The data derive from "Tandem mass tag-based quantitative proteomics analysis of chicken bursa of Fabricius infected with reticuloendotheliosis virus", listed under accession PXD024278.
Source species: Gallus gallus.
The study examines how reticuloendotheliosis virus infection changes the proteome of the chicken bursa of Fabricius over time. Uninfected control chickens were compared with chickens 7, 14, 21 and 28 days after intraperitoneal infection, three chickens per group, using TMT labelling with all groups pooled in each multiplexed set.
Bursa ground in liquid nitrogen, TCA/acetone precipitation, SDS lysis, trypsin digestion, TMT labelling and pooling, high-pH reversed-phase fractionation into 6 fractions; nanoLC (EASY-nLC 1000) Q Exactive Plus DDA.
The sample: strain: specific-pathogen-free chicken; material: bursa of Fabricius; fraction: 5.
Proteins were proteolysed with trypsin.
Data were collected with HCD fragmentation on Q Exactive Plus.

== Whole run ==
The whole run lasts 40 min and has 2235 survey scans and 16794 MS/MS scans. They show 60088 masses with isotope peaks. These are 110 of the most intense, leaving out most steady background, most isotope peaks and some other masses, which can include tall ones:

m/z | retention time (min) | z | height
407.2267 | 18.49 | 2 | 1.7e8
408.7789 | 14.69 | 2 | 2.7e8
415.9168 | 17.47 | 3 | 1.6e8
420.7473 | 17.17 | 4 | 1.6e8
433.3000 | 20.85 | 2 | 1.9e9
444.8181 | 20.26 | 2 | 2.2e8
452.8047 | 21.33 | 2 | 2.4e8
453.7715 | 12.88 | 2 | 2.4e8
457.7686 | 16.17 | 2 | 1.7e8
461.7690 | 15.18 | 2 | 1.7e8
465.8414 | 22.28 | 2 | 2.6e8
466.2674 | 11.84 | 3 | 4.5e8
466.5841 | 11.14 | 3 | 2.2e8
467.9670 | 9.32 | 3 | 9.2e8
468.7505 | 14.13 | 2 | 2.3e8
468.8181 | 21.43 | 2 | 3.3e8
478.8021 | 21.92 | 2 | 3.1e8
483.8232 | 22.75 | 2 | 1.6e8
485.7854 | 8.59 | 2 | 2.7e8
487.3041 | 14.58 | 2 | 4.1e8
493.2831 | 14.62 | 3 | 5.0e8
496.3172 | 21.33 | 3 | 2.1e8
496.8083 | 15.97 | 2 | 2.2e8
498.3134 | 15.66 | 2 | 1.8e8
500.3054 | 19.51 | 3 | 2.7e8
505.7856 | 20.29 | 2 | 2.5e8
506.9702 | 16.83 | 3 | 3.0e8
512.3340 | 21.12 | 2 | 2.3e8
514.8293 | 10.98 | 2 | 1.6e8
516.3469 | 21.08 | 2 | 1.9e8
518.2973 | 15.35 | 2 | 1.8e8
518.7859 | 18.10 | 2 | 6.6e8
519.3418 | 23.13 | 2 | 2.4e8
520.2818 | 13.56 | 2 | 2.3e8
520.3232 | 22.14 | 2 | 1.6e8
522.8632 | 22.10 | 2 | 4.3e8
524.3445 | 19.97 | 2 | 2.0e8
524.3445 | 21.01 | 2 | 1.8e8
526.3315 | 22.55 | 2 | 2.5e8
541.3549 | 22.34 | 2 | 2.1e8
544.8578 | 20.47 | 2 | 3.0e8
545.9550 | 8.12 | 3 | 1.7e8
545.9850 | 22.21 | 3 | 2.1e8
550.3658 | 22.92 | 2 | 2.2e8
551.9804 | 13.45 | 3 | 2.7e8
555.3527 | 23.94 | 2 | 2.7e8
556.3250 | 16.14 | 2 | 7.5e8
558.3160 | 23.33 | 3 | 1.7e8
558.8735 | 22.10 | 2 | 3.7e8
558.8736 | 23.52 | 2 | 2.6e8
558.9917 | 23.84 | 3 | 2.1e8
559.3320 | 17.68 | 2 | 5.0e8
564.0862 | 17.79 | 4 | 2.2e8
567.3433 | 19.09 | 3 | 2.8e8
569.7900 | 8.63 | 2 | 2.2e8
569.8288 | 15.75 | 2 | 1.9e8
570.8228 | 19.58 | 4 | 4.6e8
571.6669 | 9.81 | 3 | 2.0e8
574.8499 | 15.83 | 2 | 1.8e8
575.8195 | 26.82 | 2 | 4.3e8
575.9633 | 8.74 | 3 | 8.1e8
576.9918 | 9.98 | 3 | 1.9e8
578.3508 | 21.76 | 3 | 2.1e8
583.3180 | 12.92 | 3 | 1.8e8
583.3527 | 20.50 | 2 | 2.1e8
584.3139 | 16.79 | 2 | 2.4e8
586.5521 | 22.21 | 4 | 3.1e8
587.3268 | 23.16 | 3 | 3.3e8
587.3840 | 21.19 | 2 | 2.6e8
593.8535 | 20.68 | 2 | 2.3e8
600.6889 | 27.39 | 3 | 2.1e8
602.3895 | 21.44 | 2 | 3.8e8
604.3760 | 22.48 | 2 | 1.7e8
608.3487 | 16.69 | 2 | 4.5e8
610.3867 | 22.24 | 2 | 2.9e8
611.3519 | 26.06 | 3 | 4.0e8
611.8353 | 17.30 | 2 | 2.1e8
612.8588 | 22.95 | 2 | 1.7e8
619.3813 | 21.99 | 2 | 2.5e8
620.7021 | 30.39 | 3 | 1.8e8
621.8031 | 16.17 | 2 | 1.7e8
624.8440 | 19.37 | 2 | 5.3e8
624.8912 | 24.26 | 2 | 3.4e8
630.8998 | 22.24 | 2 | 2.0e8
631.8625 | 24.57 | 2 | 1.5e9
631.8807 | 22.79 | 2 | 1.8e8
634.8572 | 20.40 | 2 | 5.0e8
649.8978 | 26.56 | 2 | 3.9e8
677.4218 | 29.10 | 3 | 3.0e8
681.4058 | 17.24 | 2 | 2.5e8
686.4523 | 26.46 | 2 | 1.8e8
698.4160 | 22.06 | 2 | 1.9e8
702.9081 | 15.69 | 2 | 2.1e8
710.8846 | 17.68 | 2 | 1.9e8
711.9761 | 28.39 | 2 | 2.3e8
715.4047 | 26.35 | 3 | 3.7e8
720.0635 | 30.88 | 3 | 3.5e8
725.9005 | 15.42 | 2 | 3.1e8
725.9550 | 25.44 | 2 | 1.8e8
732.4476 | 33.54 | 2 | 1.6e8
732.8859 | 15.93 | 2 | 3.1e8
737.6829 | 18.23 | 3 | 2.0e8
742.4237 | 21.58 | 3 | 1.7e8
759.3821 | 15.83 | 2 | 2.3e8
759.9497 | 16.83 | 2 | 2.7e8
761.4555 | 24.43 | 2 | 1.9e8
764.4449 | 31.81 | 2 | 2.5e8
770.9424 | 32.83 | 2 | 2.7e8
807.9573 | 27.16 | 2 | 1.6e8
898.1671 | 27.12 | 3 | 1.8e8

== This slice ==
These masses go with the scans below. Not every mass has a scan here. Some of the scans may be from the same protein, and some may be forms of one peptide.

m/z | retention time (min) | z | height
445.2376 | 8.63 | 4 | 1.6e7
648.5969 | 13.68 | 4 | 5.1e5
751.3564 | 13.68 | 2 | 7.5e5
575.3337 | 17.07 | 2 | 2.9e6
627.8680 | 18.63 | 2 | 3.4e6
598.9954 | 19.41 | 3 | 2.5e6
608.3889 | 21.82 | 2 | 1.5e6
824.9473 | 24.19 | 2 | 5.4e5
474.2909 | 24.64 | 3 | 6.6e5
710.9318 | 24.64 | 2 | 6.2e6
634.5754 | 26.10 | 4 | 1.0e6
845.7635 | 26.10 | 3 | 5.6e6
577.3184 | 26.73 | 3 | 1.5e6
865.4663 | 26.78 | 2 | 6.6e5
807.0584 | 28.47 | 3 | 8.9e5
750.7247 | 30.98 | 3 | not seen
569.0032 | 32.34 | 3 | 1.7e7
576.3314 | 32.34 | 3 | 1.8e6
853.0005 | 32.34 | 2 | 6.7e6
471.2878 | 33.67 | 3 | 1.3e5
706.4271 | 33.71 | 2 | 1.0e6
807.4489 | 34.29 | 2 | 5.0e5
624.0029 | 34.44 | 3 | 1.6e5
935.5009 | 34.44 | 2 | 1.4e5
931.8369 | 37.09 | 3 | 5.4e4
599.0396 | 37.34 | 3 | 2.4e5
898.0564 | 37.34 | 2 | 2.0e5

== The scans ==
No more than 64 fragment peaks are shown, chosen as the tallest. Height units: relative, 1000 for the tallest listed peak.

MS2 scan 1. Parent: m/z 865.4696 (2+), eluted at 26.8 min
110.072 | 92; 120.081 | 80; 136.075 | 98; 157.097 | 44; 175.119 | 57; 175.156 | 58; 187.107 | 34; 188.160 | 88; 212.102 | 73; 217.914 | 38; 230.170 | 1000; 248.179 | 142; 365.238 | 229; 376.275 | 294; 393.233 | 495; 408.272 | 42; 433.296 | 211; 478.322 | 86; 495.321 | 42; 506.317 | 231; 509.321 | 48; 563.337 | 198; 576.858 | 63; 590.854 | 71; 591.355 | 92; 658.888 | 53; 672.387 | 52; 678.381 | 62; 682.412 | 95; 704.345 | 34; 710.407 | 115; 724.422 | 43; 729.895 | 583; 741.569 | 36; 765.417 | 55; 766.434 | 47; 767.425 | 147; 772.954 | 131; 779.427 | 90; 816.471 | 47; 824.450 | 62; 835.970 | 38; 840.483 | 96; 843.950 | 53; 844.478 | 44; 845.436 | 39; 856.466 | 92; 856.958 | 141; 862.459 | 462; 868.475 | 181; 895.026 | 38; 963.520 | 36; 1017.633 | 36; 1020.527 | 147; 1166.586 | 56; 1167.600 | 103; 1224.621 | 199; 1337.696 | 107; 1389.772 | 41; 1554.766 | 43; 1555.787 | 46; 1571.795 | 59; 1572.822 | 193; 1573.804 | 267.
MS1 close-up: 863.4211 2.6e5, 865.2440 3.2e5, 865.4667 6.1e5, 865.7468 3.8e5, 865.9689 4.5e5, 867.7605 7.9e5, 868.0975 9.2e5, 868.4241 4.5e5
Likeliest peptide: [TMT6plex]-YLGFGTPSNMGK[TMT6plex]
Match confidence: 0.99
Protein: ATP-dependent clpX-like chaperone, mitochondrial (RCJMB04_4h24, Q5ZLX7)
Identified fragments: intact tag at 230.170; b1 at 393.233; y6 at 862.459; y1 at 376.275; b2 at 506.317; a1 at 365.238; y2 at 433.296; y10 at 1224.621; b3 at 563.337; b6 at 868.475; y8 at 1020.527; b5 at 767.425; prec-NH3^2 at 856.958; b4 at 710.407; y11 at 1337.696; y9 at 1167.600; immonium Y at 136.075; a6 at 840.483; a4 at 682.412; prec-H2O^2 at 856.466; a2 at 478.322; immonium F at 120.081; y4 at 678.381; y5 at 765.417; y6-NH3 at 845.436; y7 at 963.520

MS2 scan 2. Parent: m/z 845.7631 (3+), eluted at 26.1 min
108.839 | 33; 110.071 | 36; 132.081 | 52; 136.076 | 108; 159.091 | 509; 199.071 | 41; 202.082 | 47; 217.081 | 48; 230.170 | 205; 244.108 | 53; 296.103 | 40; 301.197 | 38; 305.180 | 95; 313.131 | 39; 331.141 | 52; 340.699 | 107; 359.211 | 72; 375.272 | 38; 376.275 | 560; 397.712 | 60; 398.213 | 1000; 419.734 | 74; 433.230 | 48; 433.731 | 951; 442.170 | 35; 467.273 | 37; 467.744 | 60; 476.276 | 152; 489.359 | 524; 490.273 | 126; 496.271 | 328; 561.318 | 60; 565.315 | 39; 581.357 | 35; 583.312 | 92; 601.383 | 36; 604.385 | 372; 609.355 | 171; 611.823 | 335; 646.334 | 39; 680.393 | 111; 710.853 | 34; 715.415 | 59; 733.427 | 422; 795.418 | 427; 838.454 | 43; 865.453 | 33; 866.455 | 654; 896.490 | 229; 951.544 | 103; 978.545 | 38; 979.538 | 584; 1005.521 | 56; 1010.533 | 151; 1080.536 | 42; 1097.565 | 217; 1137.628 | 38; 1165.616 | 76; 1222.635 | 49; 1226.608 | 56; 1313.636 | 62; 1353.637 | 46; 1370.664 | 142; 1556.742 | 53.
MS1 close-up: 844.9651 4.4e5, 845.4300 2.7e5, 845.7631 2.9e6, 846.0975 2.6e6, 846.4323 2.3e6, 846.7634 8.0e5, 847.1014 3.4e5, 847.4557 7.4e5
Likeliest peptide: [TMT6plex]-EHIADAIWGSESNYEDIK[TMT6plex]
Match confidence: 0.99
Protein: Nuclear pore complex protein Nup133 (NUP133, A0A8V0Y4X5)
Identified fragments: b5^2 at 398.213; b6^2 at 433.731; b6 at 866.455; b7 at 979.538; y1 at 376.275; y2 at 489.359; immonium W at 159.091; b5 at 795.418; y4 at 733.427; y3 at 604.385; b9^2 at 611.823; b2 at 496.271; y5 at 896.490; y7 at 1097.565; intact tag at 230.170; b3 at 609.355; y6 at 1010.533; y10 at 1370.664; b7^2 at 490.273; b4 at 680.393; immonium Y at 136.076; b4^2 at 340.699; a7 at 951.544; b3^2 at 305.180; b8^2 at 583.312; b8 at 1165.616; b1 at 359.211; y9 at 1313.636; y4-H2O at 715.415; y8 at 1226.608; internal-WG at 244.108; y11 at 1556.742; internal-WGS at 331.141; b9 at 1222.635; internal-SE at 217.081; internal-SN at 202.082; y10-NH3 at 1353.637; a6 at 838.454; y7-NH3 at 1080.536; internal-SE-H2O at 199.071; internal-WGS-H2O at 313.131; b10-H2O^2 at 646.334; a8 at 1137.628; immonium H at 110.071; a3 at 581.357; b11-H2O^2 at 710.853

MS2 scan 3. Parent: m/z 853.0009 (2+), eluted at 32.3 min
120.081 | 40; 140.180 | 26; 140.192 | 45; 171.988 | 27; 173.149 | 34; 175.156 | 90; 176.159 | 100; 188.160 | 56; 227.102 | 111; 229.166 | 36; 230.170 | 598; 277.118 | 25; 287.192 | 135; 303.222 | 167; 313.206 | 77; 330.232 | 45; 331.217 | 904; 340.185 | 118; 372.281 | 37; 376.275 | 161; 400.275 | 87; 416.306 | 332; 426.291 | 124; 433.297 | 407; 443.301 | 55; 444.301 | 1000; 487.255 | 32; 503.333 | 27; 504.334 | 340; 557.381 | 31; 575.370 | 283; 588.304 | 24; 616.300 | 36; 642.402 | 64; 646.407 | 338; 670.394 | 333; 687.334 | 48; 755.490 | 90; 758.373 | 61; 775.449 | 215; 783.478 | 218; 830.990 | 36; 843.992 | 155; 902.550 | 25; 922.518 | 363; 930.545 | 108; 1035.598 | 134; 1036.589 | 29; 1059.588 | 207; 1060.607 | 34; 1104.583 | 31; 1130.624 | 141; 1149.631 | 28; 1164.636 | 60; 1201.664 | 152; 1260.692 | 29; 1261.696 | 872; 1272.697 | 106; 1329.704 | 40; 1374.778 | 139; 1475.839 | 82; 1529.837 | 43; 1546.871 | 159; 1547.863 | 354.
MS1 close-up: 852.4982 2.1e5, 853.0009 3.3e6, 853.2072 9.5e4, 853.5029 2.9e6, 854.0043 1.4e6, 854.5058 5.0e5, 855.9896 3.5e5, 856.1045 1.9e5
Likeliest peptide: [TMT6plex]-TLPEIFEAAAGK[TMT6plex]
Match confidence: 0.99
Protein: Small glutamine-rich tetratricopeptide repeat-containing protein beta (SGTA, A0A8V1AGW4)
Identified fragments: b2 at 444.301; b1 at 331.217; y10 at 1261.696; intact tag at 230.170; y2 at 433.297; y7 at 922.518; y3 at 504.334; y5 at 646.407; b4 at 670.394; a2 at 416.306; y4 at 575.370; b5 at 783.478; y6 at 775.449; b7 at 1059.588; a1 at 303.222; y1 at 376.275; prec-H2O^2 at 843.992; b9 at 1201.664; b8 at 1130.624; y11 at 1374.778; y8 at 1035.598; b2-H2O at 426.291; internal-LPE at 340.185; internal-PE at 227.102; b6 at 930.545; b10 at 1272.697; a5 at 755.490; a4 at 642.402; y9 at 1164.636; internal-PEIFEA at 687.334; immonium F at 120.081; internal-PEIFE at 616.300; internal-PEIF at 487.255; internal-FE at 277.118; a6 at 902.550

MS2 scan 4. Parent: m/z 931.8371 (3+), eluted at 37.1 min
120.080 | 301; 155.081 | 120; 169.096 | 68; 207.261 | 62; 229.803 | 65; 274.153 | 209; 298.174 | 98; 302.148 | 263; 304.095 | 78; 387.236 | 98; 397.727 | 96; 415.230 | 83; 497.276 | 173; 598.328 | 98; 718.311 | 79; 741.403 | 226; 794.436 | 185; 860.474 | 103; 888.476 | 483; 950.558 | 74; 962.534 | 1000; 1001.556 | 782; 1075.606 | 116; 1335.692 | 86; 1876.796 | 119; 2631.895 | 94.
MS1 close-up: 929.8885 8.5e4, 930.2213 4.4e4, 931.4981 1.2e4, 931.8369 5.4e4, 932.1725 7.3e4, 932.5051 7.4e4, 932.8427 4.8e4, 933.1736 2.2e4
Likeliest peptide: no reliable match

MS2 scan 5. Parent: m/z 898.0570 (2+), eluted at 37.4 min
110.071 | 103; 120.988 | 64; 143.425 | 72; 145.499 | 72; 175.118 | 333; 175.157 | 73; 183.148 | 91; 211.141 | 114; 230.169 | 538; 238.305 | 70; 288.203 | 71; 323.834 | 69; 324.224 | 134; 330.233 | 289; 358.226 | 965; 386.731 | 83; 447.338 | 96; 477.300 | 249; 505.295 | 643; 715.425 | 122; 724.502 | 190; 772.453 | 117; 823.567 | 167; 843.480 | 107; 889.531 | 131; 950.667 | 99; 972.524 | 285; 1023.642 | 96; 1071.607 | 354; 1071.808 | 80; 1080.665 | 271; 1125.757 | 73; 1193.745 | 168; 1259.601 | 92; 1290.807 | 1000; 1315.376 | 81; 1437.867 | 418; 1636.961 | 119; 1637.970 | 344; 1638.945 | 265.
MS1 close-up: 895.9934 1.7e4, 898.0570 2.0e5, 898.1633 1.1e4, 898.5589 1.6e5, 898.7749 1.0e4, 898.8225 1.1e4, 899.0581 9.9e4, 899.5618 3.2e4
Likeliest peptide: [TMT6plex]-QFPIGAEVPLLILR
Match confidence: 0.99
Protein: Membrane-associated guanylate kinase, WW and PDZ domain-containing protein 3 (MAGI3, A0A8V1A385)
Identified fragments: y12 at 1290.807; b1 at 358.226; b2 at 505.295; intact tag at 230.169; y13 at 1437.867; b8 at 1071.607; y1 at 175.118; a1 at 330.233; b7 at 972.524; y10 at 1080.665; a2 at 477.300; y6 at 724.502; y11 at 1193.745; y7 at 823.567; internal-PLL at 324.224; prec-NH3^2 at 889.531; b4 at 715.425; b5 at 772.453; internal-PI at 211.141; b6 at 843.480; y9 at 1023.642; internal-PI-CO at 183.148; y2 at 288.203

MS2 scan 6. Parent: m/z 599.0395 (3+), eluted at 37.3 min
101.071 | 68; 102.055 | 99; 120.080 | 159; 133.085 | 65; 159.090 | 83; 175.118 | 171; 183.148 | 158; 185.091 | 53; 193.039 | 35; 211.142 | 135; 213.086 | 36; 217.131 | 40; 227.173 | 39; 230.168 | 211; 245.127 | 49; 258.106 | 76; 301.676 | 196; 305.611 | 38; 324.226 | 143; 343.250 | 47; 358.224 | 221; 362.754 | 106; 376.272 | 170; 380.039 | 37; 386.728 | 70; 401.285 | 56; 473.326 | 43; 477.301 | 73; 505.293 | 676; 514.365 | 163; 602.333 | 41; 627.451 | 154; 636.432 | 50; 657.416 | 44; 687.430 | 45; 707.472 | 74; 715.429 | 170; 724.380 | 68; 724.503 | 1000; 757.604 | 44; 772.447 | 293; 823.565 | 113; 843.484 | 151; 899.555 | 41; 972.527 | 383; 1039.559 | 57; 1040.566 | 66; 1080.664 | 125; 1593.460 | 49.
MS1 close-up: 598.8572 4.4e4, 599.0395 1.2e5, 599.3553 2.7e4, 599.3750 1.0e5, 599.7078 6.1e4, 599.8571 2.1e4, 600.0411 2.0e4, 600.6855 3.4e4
Same neutral mass as scan 5, at another charge and at about the same time. Shared peaks include scan 5's b4, b5, b6, b7, y1, y6, y7 and y10.
Likeliest peptide: [TMT6plex]-QFPIGAEVPLLILR
Match confidence: 0.99
Protein: Membrane-associated guanylate kinase, WW and PDZ domain-containing protein 3 (MAGI3, A0A8V1A385)
Identified fragments: y6 at 724.503; b2 at 505.293; b7 at 972.527; b5 at 772.447; b1 at 358.224; intact tag at 230.168; y1 at 175.118; b4 at 715.429; y4 at 514.365; immonium F at 120.080; internal-PI-CO at 183.148; y5 at 627.451; b6 at 843.484; internal-PLL at 324.226; internal-PI at 211.142; y10 at 1080.664; y7 at 823.565; y6^2 at 362.754; immonium E at 102.055; internal-GAE at 258.106; y6-NH3 at 707.472; a2 at 477.301; immonium Q at 101.071; y3 at 401.285; internal-FP at 245.127; a4 at 687.430; internal-FP-CO at 217.131; internal-LL at 227.173

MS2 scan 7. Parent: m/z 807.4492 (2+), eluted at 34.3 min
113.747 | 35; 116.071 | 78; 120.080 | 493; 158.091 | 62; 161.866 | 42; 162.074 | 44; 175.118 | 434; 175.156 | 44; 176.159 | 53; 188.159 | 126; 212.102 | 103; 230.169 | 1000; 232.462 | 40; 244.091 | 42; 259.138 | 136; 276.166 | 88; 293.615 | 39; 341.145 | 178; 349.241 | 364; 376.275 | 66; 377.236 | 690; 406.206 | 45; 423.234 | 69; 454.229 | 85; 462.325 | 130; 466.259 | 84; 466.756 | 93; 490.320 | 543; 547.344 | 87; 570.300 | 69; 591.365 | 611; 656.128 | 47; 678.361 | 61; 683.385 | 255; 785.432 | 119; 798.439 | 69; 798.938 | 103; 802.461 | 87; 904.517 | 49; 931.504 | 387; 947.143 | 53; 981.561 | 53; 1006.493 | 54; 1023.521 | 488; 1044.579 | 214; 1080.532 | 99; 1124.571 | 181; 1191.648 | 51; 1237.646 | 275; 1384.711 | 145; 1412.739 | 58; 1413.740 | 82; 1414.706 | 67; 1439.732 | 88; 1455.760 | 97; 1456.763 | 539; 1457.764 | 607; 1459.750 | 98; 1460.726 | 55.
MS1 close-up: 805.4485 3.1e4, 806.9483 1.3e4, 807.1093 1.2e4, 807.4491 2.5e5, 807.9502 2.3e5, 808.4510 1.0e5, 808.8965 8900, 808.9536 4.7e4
Likeliest peptide: [TMT6plex]-FLTPNELFFTR
Match confidence: 0.99
Protein: Sulfite oxidase (SUOX, P07850)
Identified fragments: intact tag at 230.169; b1 at 377.236; b3 at 591.365; b2 at 490.320; immonium F at 120.080; y8 at 1023.521; y1 at 175.118; b6 at 931.504; a1 at 349.241; y10 at 1237.646; y5 at 683.385; b7 at 1044.579; y9 at 1124.571; internal-PNE at 341.145; y2-NH3 at 259.138; a2 at 462.325; b5-NH3 at 785.432; prec-NH3^2 at 798.938; internal-PN at 212.102; y2 at 276.166; b5 at 802.461; internal-PNEL at 454.229; prec-H2O^2 at 798.439; y3 at 423.234; y4 at 570.300; y1-NH3 at 158.091; y8-NH3 at 1006.493; b8 at 1191.648; y3-NH3 at 406.206; internal-NE at 244.091

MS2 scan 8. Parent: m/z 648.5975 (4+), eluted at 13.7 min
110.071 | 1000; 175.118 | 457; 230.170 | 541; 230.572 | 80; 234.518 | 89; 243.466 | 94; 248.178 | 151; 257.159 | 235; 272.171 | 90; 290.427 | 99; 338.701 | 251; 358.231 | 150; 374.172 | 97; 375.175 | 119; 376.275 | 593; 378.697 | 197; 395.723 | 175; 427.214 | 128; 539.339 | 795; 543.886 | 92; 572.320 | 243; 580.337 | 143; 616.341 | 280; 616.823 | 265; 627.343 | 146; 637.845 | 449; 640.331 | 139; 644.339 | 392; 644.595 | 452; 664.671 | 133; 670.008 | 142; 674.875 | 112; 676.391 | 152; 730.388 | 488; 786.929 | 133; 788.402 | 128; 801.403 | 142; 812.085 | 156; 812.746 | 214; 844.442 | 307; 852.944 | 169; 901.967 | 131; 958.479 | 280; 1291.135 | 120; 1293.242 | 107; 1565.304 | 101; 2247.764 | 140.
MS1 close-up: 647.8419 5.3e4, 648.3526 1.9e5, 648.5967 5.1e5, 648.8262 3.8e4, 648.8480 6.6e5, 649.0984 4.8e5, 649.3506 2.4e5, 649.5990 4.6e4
Likeliest peptide: [TMT6plex]-QVDK[TMT6plex]TEDGQLDNNHYK[TMT6plex]
Match confidence: 0.99
Protein: DNA excision repair protein ERCC-6 (ERCC6, A0A8V0ZFC4)
Identified fragments: immonium H at 110.071; y2 at 539.339; y1 at 376.275; intact tag at 230.170; b9^2 at 730.388; prec-NH3^4+i at 644.595; b7^2 at 637.845; prec-NH3^4 at 644.339; b11^2 at 844.442; b13^2 at 958.479; y3^2 at 338.701; b3 at 572.320; y4^2 at 395.723; y3 at 676.391; b1 at 358.231; b6^2 at 580.337; b10^2 at 786.929

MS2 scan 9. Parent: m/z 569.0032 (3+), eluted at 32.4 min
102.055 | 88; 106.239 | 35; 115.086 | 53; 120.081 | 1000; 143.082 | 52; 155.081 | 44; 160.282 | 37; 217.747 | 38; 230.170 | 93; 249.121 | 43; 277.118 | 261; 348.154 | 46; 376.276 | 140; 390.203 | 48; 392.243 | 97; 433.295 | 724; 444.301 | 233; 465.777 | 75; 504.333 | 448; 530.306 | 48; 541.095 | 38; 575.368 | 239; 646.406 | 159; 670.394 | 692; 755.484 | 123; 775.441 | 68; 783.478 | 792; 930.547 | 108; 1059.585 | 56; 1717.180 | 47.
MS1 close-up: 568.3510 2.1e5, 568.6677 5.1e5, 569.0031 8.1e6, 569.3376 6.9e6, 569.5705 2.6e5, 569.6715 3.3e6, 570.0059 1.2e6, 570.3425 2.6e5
The same neutral mass as scan 3, at another charge and at about the same time. Shared peaks include that scan's b6, b7, y1, y2, y3, y4, y5 and y6.
Likeliest peptide: [TMT6plex]-TLPEIFEAAAGK[TMT6plex]
Match confidence: 0.99
Protein: Small glutamine-rich tetratricopeptide repeat-containing protein beta (SGTA, A0A8V1AGW4)
Identified fragments: immonium F at 120.081; b5 at 783.478; y2 at 433.295; b4 at 670.394; y3 at 504.333; internal-FE at 277.118; y4 at 575.368; b2 at 444.301; y5 at 646.406; y1 at 376.276; a5 at 755.484; b6 at 930.547; intact tag at 230.170; immonium E at 102.055; y6 at 775.441; b7 at 1059.585; internal-AA-CO at 115.086; internal-AA at 143.082; internal-EIF at 390.203; internal-FEA at 348.154; internal-FE-CO at 249.121

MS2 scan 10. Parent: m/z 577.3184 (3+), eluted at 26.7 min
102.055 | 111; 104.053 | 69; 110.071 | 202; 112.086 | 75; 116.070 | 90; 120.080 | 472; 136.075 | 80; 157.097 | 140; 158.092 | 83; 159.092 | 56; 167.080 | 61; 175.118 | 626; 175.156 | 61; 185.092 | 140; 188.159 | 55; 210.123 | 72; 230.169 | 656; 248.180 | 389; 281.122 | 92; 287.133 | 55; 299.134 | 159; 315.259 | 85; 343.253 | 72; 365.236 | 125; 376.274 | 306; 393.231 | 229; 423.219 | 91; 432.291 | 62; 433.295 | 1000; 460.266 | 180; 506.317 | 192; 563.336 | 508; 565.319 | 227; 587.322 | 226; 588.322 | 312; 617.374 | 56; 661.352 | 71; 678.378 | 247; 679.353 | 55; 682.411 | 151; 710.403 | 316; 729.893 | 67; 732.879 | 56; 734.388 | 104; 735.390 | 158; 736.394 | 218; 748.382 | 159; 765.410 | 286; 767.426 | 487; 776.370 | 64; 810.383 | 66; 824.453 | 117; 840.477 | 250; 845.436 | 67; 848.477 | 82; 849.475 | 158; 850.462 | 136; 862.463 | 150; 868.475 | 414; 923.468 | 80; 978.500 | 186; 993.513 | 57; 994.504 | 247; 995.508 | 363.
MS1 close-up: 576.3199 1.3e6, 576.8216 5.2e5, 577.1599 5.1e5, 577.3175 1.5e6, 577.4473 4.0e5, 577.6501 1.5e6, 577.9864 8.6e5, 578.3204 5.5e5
The same neutral mass as scan 1, in a different charge state and at about the same time. Shared peaks include scan 1's b4, b5, b6, y1, y2, y4, y5 and y6.
Likeliest peptide: [TMT6plex]-YLGFGTPSNMGK[TMT6plex]
Match confidence: 0.99
Protein: ATP-dependent clpX-like chaperone, mitochondrial (RCJMB04_4h24, Q5ZLX7)
Identified fragments: y2 at 433.295; intact tag at 230.169; b3 at 563.336; b5 at 767.426; immonium F at 120.080; b6 at 868.475; b4 at 710.403; y1 at 376.274; y5 at 765.410; a6 at 840.477; y4 at 678.378; b1 at 393.231; b2 at 506.317; internal-PSN at 299.134; y5-NH3 at 748.382; a4 at 682.411; y6 at 862.463; internal-PS-CO at 157.097; internal-PS at 185.092; b6-H2O at 850.462; a1 at 365.236; internal-PSN-H2O at 281.122; y6-NH3^2 at 423.219; immonium Y at 136.075; y4-NH3 at 661.352; immonium M at 104.053; y6-NH3 at 845.436; internal-PS-H2O at 167.080

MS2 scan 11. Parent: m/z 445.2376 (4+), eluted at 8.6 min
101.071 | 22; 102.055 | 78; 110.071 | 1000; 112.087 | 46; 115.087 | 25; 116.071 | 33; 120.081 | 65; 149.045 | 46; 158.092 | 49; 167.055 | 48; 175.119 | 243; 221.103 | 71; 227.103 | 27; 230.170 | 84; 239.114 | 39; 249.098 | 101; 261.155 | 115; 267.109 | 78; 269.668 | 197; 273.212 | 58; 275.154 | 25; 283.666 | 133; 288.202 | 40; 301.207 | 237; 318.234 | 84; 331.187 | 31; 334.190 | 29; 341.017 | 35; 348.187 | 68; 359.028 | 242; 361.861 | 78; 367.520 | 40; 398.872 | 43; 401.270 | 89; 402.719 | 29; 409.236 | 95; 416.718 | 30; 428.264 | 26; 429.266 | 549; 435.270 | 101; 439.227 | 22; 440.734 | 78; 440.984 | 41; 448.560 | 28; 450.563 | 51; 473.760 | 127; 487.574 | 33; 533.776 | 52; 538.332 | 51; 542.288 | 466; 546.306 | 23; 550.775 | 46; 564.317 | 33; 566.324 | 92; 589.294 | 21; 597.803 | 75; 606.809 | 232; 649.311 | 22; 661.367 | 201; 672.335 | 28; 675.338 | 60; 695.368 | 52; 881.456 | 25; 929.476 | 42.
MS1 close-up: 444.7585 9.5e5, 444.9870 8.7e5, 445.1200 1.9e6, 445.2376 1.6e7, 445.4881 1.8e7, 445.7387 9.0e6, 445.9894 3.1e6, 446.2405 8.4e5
Likeliest peptide: [TMT6plex]-AQHEHERPEFIR
Match confidence: 0.99
Protein: Cytochrome c oxidase subunit (COX6A1, A0A8V0ZC01)
Identified fragments: immonium H at 110.071; b2 at 429.266; y8^2 at 542.288; y1 at 175.119; b1 at 301.207; y9^2 at 606.809; y5 at 661.367; b3^2 at 283.666; y7^2 at 473.760; y3 at 435.270; internal-HE-H2O at 249.098; y6^2 at 409.236; b3 at 566.324; a2 at 401.270; intact tag at 230.170; y8^3 at 361.861; internal-HE at 267.109; prec-H2O^4 at 440.734; immonium E at 102.055; y9-H2O^2 at 597.803; b4^2 at 348.187; immonium F at 120.081; y10^2 at 675.338; a1 at 273.212; y8-NH3^2 at 533.776; b4 at 695.368; y10^3 at 450.563; a3 at 538.332; y1-NH3 at 158.092; immonium R-NH3 at 112.087; b7-NH3^2 at 550.775; y7-NH3 at 929.476; prec-NH3^4 at 440.984; y2 at 288.202; internal-HE-CO at 239.114; y4 at 564.317; y5^2 at 331.187; b5^2 at 416.718; b9^3 at 448.560; b9^2 at 672.335; internal-PE at 227.103; b3-NH3^2 at 275.154; y4-H2O at 546.306; immonium Q at 101.071

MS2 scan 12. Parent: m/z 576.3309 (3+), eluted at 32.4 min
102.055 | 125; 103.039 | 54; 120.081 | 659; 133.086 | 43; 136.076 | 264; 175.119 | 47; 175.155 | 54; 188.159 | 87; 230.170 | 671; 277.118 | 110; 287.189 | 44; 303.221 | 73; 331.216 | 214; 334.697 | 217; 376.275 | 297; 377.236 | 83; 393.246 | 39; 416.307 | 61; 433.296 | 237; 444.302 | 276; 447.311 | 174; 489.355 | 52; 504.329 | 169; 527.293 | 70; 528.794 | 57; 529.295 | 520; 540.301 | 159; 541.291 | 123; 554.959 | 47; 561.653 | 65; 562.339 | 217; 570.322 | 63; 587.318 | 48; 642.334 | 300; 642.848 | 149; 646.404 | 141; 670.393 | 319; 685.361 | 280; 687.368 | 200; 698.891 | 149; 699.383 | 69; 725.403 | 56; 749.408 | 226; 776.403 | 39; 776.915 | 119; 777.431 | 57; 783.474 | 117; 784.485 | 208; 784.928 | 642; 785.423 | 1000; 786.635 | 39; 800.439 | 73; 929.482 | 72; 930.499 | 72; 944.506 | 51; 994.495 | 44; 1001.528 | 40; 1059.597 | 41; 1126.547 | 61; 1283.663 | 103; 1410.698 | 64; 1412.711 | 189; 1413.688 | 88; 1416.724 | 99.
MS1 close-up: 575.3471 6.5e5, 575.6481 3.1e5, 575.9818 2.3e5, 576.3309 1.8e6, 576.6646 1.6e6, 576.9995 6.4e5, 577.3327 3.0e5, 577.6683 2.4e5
Against scan 9, the neutral mass is about 21.98 Da heavier. Shared peaks include scan 9's b2, b4, b5, y1, y2, y3 and y5.
Likeliest peptide: [TMT6plex]-TLPEIFEAAAGK[TMT6plex] with a sodium ion in place of a proton (+21.982 Da); the site is not settled
Match confidence: 0.90
Protein: Small glutamine-rich tetratricopeptide repeat-containing protein beta (SGTA, A0A8V1AGW4)
Identified fragments: intact tag at 230.170; immonium F at 120.081; y8^2 at 529.295; b4 at 670.393; y10^2 at 642.334; y1 at 376.275; b2 at 444.302; y2 at 433.296; b1 at 331.216; y3 at 504.329; y11^2 at 698.891; y5 at 646.404; immonium E at 102.055; b5 at 783.474; y10 at 1283.663; a1 at 303.221; prec-H2O^3 at 570.322; a2 at 416.307; y7 at 944.506

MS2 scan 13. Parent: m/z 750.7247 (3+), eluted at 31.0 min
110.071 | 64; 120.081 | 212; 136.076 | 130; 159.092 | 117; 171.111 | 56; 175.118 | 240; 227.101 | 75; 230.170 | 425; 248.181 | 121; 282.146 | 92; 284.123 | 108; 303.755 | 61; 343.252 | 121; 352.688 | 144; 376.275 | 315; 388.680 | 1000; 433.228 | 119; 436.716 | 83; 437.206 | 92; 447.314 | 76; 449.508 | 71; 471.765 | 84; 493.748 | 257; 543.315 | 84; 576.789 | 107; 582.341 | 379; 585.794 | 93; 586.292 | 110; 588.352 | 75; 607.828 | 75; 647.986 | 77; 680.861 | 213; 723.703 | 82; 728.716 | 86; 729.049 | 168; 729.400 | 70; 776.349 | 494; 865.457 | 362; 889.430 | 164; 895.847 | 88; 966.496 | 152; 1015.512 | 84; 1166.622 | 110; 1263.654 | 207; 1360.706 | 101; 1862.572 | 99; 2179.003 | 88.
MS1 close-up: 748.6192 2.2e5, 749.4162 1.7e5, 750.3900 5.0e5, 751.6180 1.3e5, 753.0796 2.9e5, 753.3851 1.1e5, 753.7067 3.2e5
Likeliest peptide: [TMT6plex]-RDC[Carbamidomethyl]DIPPSLTPADIFFR as its M+1 isotope
Match confidence: 0.99
Protein: Nuclear pore complex protein Nup133 (NUP133, A0A8V0Y4X5)
Identified fragments: b4^2 at 388.680; b4 at 776.349; intact tag at 230.170; y4 at 582.341; y7 at 865.457; b6^2 at 493.748; y1 at 175.118; y12^2 at 680.861; immonium F at 120.081; y11 at 1263.654; b5 at 889.430; y8 at 966.496; y7^2 at 433.228; y10 at 1166.622; b8^2+i at 586.292; internal-PAD at 284.123; b8-H2O^2 at 576.789; y12 at 1360.706; b8^2 at 585.794; internal-PPS at 282.146; b5-NH3^2 at 436.716

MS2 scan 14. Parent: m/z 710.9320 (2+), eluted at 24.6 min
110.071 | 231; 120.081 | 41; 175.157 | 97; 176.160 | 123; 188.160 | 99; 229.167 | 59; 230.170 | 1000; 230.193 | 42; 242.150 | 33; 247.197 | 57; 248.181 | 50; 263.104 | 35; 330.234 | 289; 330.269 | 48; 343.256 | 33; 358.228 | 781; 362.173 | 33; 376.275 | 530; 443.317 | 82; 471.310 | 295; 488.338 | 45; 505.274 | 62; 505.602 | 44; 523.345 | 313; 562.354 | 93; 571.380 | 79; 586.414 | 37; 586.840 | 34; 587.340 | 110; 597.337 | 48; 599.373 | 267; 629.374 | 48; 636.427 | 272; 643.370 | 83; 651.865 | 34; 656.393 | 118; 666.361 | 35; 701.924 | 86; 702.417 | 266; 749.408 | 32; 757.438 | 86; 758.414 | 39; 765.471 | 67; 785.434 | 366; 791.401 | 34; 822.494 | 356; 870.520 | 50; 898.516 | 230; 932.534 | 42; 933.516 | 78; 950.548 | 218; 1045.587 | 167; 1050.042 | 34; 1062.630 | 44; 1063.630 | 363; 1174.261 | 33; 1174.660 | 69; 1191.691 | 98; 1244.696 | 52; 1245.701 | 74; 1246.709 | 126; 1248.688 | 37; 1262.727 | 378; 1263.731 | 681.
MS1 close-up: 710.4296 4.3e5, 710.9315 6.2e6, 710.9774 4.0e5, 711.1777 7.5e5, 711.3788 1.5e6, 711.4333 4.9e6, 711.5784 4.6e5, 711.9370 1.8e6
Likeliest peptide: [TMT6plex]-QLQGELFK[TMT6plex]
Match confidence: 0.99
Protein: Sugar phosphate phosphatase (CCDC170, A0A8V0XT60)
Identified fragments: intact tag at 230.170; b1 at 358.228; y1 at 376.275; b5 at 785.434; y7 at 1063.630; y5 at 822.494; y2 at 523.345; b2 at 471.310; a1 at 330.234; y3 at 636.427; b3 at 599.373; prec-NH3^2 at 702.417; b6 at 898.516; y6 at 950.548; b7 at 1045.587; b4 at 656.393; prec-H2O^2 at 701.924; a5 at 757.438; a2 at 443.317; a3 at 571.380; y6-NH3 at 933.516; y4 at 765.471; a6 at 870.520; y6-H2O at 932.534; immonium F at 120.081; internal-LQ at 242.150

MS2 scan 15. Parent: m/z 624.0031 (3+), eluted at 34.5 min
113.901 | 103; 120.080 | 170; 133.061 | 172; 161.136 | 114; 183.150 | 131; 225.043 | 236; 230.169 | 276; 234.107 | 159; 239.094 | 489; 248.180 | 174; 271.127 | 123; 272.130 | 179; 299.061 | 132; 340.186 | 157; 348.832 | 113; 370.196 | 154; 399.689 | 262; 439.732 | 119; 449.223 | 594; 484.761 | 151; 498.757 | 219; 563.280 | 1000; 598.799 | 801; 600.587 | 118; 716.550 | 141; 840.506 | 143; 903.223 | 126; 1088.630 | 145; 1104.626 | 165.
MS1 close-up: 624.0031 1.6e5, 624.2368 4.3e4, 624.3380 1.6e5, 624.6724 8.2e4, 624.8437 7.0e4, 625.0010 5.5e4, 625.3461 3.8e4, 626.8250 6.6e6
Likeliest peptide: [TMT6plex]-EHMGNVVEALITLTN
Match confidence: 0.99
Protein: Huntingtin interacting protein K (HYPK, E1BWS9)
Identified fragments: b8^2 at 563.280; b9^2 at 598.799; b6^2 at 449.223; intact tag at 230.169; b5^2 at 399.689; b7^2 at 498.757; y1 at 133.061; y2 at 234.107

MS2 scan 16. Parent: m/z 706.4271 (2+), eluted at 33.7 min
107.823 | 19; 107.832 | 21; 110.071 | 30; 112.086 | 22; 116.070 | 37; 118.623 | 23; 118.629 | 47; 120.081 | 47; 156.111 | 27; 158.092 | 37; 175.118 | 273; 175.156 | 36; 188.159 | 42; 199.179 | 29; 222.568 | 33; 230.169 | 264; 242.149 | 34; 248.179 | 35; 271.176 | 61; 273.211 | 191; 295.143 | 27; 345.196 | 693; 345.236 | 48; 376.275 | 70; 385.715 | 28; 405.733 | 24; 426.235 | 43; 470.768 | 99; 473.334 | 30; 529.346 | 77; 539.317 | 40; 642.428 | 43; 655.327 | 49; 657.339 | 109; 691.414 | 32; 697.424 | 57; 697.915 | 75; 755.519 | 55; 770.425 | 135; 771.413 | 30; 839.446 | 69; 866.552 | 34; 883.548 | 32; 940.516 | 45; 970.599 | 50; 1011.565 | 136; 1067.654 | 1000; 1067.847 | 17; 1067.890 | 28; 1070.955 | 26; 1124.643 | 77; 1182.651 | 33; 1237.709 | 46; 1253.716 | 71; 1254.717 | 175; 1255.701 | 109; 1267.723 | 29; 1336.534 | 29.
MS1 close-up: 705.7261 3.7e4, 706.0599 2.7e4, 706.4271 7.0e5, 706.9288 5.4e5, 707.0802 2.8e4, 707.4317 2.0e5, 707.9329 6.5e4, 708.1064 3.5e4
Likeliest peptide: [TMT6plex]-DPSQLIGALIR
Match confidence: 0.99
Protein: Membrane-associated guanylate kinase, WW and PDZ domain-containing protein 3 (MAGI3, A0A8V1A385)
Identified fragments: y10 at 1067.654; b1 at 345.196; y1 at 175.118; intact tag at 230.169; b8 at 1011.565; b5 at 770.425; b4 at 657.339; y5 at 529.346; b9 at 1124.643; prec-NH3^2 at 697.915; y2-NH3 at 271.176; prec-H2O^2 at 697.424; y7 at 755.519; y9 at 970.599; b7 at 940.516; y6 at 642.428; internal-PSQL at 426.235; internal-PSQLI at 539.317; y1-NH3 at 158.092; y8-NH3 at 866.552; internal-QL at 242.149; immonium R-NH3 at 112.086

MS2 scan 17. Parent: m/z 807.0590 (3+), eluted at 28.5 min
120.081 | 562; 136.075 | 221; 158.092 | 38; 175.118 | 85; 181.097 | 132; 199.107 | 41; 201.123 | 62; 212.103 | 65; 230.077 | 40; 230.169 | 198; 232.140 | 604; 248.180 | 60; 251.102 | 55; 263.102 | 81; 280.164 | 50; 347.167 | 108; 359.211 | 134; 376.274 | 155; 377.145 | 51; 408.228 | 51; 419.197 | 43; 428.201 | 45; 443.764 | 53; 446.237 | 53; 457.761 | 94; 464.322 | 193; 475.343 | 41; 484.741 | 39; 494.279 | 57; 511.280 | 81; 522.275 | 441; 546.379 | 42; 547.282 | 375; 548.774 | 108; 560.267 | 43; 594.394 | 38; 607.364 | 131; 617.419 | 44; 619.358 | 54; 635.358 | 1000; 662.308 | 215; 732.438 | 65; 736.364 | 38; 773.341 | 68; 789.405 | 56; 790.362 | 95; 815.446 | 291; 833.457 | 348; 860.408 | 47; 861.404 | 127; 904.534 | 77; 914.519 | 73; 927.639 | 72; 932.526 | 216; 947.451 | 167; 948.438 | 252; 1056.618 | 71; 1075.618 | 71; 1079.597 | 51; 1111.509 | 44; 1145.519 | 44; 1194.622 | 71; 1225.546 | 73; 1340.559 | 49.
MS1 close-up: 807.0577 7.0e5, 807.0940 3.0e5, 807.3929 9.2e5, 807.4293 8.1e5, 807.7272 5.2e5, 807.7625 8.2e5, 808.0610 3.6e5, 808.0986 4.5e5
Likeliest peptide: [TMT6plex]-EYIPTVFDNYSAQN[Deamidated]TVDGR
Match confidence: 0.99
Protein: Rho-related GTP-binding protein RhoG (RHOG, R4GMA6)
Identified fragments: b3 at 635.358; y2 at 232.140; immonium F at 120.081; b2 at 522.275; y5 at 547.282; b5 at 833.457; b5-H2O at 815.446; y9 at 948.438; immonium Y at 136.075; b6 at 932.526; y6 at 662.308; intact tag at 230.169; b1 at 359.211; internal-PT-H2O at 181.097; a3 at 607.364; y8 at 861.404; y3 at 347.167; y7 at 790.362; y1 at 175.118; internal-FD at 263.102; a6 at 904.534; b6-H2O at 914.519; y11 at 1225.546; b8 at 1194.622; y7-NH3 at 773.341; internal-TV at 201.123; a2 at 494.279; internal-YS at 251.102; y4 at 446.237; internal-FDN at 377.145; b7 at 1079.597; y12 at 1340.559; internal-PTVFD at 560.267; internal-PT at 199.107; internal-DN at 230.077; y1-NH3 at 158.092

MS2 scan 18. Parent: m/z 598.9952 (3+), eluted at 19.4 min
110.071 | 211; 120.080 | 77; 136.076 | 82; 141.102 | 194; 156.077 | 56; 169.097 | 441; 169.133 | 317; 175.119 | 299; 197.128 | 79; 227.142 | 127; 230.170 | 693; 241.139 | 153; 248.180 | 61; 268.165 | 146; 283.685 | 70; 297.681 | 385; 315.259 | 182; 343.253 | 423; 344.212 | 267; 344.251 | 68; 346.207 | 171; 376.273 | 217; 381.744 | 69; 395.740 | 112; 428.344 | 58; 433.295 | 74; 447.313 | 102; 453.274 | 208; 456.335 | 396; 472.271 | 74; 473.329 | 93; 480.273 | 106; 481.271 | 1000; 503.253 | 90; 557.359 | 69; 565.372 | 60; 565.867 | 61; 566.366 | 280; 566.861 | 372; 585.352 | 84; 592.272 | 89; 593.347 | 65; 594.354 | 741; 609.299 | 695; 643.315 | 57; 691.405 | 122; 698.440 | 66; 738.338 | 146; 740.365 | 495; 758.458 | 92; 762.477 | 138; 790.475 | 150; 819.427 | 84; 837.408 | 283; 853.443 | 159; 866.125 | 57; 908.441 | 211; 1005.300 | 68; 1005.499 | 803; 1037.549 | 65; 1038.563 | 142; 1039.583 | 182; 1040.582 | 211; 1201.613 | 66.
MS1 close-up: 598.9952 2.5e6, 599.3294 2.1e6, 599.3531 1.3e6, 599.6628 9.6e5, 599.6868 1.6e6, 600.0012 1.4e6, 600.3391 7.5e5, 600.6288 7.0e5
Likeliest peptide: [TMT6plex]-NHLPVPAVEPSSYR
Match confidence: 0.99
Protein: Sulfite oxidase (SUOX, P07850)
Identified fragments: b2 at 481.271; y9 at 1005.499; b3 at 594.354; y5 at 609.299; intact tag at 230.170; internal-PA at 169.097; b3^2 at 297.681; internal-PV-CO at 169.133; y1 at 175.119; y7 at 837.408; a3 at 566.366; b1 at 344.212; y8 at 908.441; immonium H at 110.071; a2 at 453.274; internal-PA-CO at 141.102; b4^2 at 346.207; b2^2 at 241.139; b5 at 790.475; internal-VPA at 268.165; y6 at 738.338; a5 at 762.477; b4 at 691.405; b5^2 at 395.740; y9^2 at 503.253; y5-NH3 at 592.272; immonium Y at 136.076; internal-PV at 197.128; y11 at 1201.613

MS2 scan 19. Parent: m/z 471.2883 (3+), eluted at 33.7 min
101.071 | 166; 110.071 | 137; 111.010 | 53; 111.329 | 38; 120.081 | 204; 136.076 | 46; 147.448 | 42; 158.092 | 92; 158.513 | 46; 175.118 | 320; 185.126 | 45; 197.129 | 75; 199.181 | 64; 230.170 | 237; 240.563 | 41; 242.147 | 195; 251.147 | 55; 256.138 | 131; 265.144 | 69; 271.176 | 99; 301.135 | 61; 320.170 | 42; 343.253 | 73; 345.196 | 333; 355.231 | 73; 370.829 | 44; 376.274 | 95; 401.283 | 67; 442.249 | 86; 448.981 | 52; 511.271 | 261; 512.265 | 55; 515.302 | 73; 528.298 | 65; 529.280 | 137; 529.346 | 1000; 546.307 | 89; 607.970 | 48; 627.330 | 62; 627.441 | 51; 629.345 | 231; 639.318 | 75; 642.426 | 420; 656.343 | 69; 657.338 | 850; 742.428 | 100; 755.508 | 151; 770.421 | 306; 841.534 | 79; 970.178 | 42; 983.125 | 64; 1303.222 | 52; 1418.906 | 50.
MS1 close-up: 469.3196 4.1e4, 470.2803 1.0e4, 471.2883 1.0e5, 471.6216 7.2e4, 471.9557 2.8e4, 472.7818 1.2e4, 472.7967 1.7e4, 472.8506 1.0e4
The same neutral mass as scan 16, in a different charge state and at about the same time. Shared peaks include scan 16's b1, b4, b5, y1, y5, y6 and y7.
Likeliest peptide: [TMT6plex]-DPSQLIGALIR
Match confidence: 0.99
Protein: Membrane-associated guanylate kinase, WW and PDZ domain-containing protein 3 (MAGI3, A0A8V1A385)
Identified fragments: y5 at 529.346; b4 at 657.338; y6 at 642.426; b1 at 345.196; y1 at 175.118; b5 at 770.421; b3-H2O at 511.271; intact tag at 230.170; a4 at 629.345; internal-QL at 242.147; immonium Q at 101.071; y7 at 755.508; b3 at 529.280; a5 at 742.428; y2-NH3 at 271.176; y1-NH3 at 158.092; b2 at 442.249; internal-QLI at 355.231; y3 at 401.283; internal-AL at 185.126

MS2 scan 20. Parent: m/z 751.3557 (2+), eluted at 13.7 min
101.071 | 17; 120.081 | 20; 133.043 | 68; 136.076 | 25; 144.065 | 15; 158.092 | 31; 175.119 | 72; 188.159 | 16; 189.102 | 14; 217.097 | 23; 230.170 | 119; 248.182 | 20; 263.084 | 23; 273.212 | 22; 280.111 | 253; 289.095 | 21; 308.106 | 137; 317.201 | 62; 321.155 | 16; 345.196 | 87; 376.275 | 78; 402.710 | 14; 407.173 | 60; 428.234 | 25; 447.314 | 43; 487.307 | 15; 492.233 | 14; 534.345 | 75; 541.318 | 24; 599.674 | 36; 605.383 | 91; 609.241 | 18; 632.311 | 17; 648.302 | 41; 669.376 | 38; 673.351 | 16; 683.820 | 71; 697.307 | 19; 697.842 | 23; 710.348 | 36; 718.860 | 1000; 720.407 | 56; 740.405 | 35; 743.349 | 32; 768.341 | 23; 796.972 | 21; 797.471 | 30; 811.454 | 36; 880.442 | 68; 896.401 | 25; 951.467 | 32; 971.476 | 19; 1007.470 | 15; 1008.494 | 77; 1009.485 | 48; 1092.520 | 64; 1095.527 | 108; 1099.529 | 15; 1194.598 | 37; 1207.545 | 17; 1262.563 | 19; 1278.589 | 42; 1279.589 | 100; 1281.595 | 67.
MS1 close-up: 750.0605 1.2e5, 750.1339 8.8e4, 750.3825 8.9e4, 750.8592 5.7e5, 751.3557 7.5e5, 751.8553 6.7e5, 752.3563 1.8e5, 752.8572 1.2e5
Likeliest peptide: [TMT6plex]-DM[Oxidation]LQAAC[Carbamidomethyl]QYR as its M+1 isotope
Match confidence: 0.75
Protein: Nuclear pore complex protein Nup133 (NUP133, A0A8V0Y4X5), if the peptide is right
Identified fragments: prec-CH4SO^2 at 718.860; intact tag at 230.170; b1 at 345.196; y1 at 175.119; immonium C(cam) at 133.043; y9-CH4SO at 1092.520; a1 at 317.201; y8 at 1009.485; b4-CH4SO at 669.376; b6-CH4SO at 811.454; y1-NH3 at 158.092; b2-CH4SO at 428.234; immonium Y at 136.076; y7 at 896.401; b3-CH4SO at 541.318; y6 at 768.341; y5 at 697.307; b7-CH4SO at 971.476; y4-NH3 at 609.241; immonium Q at 101.071; y2-NH3 at 321.155; b2 at 492.233

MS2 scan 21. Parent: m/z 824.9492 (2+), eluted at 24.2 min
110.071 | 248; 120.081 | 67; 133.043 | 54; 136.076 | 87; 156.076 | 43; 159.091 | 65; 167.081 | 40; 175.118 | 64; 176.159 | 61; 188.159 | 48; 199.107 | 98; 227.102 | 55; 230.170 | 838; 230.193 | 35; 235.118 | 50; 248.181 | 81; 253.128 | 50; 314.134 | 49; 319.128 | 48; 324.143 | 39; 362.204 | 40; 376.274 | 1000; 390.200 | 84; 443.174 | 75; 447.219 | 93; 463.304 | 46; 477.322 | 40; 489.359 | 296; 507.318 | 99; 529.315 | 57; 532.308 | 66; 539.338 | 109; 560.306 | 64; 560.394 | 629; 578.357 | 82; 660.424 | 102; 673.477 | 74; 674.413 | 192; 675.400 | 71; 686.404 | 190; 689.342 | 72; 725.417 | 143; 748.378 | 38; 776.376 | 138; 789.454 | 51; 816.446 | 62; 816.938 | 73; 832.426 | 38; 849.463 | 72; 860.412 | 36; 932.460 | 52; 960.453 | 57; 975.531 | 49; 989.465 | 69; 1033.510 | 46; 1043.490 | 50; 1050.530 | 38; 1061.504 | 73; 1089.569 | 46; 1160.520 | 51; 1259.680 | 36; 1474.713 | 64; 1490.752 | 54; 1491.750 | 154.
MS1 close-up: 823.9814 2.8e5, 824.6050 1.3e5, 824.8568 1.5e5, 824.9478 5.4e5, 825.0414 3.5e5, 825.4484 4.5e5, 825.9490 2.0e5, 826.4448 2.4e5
Likeliest peptide: [TMT6plex]-C[Carbamidomethyl]GINWEGNLK[TMT6plex]
Match confidence: 0.99
Protein: Sugar phosphate phosphatase (CCDC170, A0A8V0XT60)
Identified fragments: y1 at 376.274; intact tag at 230.170; y2 at 489.359; y4 at 660.424; b2 at 447.219; b1 at 390.200; b6 at 989.465; a3 at 532.308; immonium W at 159.091; b3 at 560.306; prec-NH3^2 at 816.446; immonium C(cam) at 133.043; y5 at 789.454; b8 at 1160.520; y6 at 975.531; y7 at 1089.569; a1 at 362.204; a5 at 832.426; b5 at 860.412; y9 at 1259.680

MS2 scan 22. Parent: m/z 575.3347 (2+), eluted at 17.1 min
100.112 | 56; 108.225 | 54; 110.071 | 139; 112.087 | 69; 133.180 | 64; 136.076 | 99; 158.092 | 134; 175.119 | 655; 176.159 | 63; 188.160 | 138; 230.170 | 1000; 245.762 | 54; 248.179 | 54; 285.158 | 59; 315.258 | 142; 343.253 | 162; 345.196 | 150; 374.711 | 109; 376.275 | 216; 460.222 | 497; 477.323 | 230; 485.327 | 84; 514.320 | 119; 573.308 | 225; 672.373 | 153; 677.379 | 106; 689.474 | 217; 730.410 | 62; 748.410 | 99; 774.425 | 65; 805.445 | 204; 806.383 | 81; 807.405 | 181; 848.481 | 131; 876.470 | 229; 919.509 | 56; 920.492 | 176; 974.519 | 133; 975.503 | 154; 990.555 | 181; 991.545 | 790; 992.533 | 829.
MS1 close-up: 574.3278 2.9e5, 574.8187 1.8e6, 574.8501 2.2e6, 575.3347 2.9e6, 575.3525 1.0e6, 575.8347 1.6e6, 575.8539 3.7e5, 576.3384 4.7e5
Likeliest peptide: [TMT6plex]-LGNYAGAVR
Match confidence: 0.99
Protein: Small glutamine-rich tetratricopeptide repeat-containing protein beta (SGTA, A0A8V1AGW4)
Identified fragments: intact tag at 230.170; y1 at 175.119; b7 at 876.470; b6 at 805.445; y8 at 807.405; b1 at 343.253; a1 at 315.258; y1-NH3 at 158.092; a7 at 848.481; b3 at 514.320; b4 at 677.379; immonium Y at 136.076; b5 at 748.410; immonium R-NH3 at 112.087; b5-H2O at 730.410

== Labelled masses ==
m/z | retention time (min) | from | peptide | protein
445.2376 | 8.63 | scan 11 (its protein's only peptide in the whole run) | [TMT6plex]-AQHEHERPEFIR | COX6A1 (rests on one peptide)
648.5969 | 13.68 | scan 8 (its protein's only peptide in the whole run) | [TMT6plex]-QVDK[TMT6plex]TEDGQLDNNHYK[TMT6plex] | ERCC6 (rests on one peptide)
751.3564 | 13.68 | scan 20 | [TMT6plex]-DM[Oxidation]LQAAC[Carbamidomethyl]QYR as its M+1 isotope (uncertain) | NUP133, if the peptide is right
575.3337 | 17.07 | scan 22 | [TMT6plex]-LGNYAGAVR | SGTA
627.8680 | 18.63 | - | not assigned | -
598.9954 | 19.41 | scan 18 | [TMT6plex]-NHLPVPAVEPSSYR | SUOX
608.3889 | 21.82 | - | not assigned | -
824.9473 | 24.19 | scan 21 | [TMT6plex]-C[Carbamidomethyl]GINWEGNLK[TMT6plex] | CCDC170
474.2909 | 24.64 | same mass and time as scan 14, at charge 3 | [TMT6plex]-QLQGELFK[TMT6plex] | CCDC170
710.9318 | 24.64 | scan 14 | [TMT6plex]-QLQGELFK[TMT6plex] | CCDC170
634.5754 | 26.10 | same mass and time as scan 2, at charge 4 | [TMT6plex]-EHIADAIWGSESNYEDIK[TMT6plex] | NUP133
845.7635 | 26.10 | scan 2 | [TMT6plex]-EHIADAIWGSESNYEDIK[TMT6plex] | NUP133
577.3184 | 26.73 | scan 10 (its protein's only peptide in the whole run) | [TMT6plex]-YLGFGTPSNMGK[TMT6plex] | ATP-dependent clpX-like chaperone, mitochondrial (Q5ZLX7) (rests on one peptide)
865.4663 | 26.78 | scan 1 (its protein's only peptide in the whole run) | [TMT6plex]-YLGFGTPSNMGK[TMT6plex] | ATP-dependent clpX-like chaperone, mitochondrial (Q5ZLX7) (rests on one peptide)
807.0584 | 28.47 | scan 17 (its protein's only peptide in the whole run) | [TMT6plex]-EYIPTVFDNYSAQN[Deamidated]TVDGR | RHOG (rests on one peptide)
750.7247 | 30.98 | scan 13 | [TMT6plex]-RDC[Carbamidomethyl]DIPPSLTPADIFFR as its M+1 isotope | NUP133
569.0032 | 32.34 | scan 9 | [TMT6plex]-TLPEIFEAAAGK[TMT6plex] | SGTA
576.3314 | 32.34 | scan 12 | [TMT6plex]-TLPEIFEAAAGK[TMT6plex] + a sodium ion in place of a proton (+21.982 Da) (site open) | SGTA
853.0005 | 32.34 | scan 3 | [TMT6plex]-TLPEIFEAAAGK[TMT6plex] | SGTA
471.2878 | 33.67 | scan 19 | [TMT6plex]-DPSQLIGALIR | MAGI3
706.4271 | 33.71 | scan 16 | [TMT6plex]-DPSQLIGALIR | MAGI3
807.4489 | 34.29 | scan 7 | [TMT6plex]-FLTPNELFFTR | SUOX
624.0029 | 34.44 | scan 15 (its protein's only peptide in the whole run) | [TMT6plex]-EHMGNVVEALITLTN | HYPK (rests on one peptide)
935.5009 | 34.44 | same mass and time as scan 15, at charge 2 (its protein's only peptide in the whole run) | [TMT6plex]-EHMGNVVEALITLTN | HYPK (rests on one peptide)
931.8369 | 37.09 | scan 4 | not assigned | -
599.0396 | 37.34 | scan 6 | [TMT6plex]-QFPIGAEVPLLILR | MAGI3
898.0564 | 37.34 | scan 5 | [TMT6plex]-QFPIGAEVPLLILR | MAGI3

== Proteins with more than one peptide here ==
- Scans 2 and 13: 2 peptides of Nuclear pore complex protein Nup133 (NUP133, A0A8V0Y4X5). These scans cover residues 346-363 and 703-719 of its 1181 residues. Scan 20 may belong here too.
- Scans 3, 9, 12 and 22: 2 peptides of Small glutamine-rich tetratricopeptide repeat-containing protein beta (SGTA, A0A8V1AGW4). These scans cover residues 57-68 and 137-145 of its 330 residues.
- Scans 5, 6, 16 and 19: 2 peptides of Membrane-associated guanylate kinase, WW and PDZ domain-containing protein 3 (MAGI3, A0A8V1A385). These scans cover residues 402-412 and 644-657 of its 1466 residues.
- Scans 7 and 18: 2 peptides of Sulfite oxidase (SUOX, P07850). These scans cover residues 128-152 of its 459 residues.
- Scans 14 and 21: 2 peptides of Sugar phosphate phosphatase (CCDC170, A0A8V0XT60). These scans cover residues 175-182 and 314-323 of its 440 residues.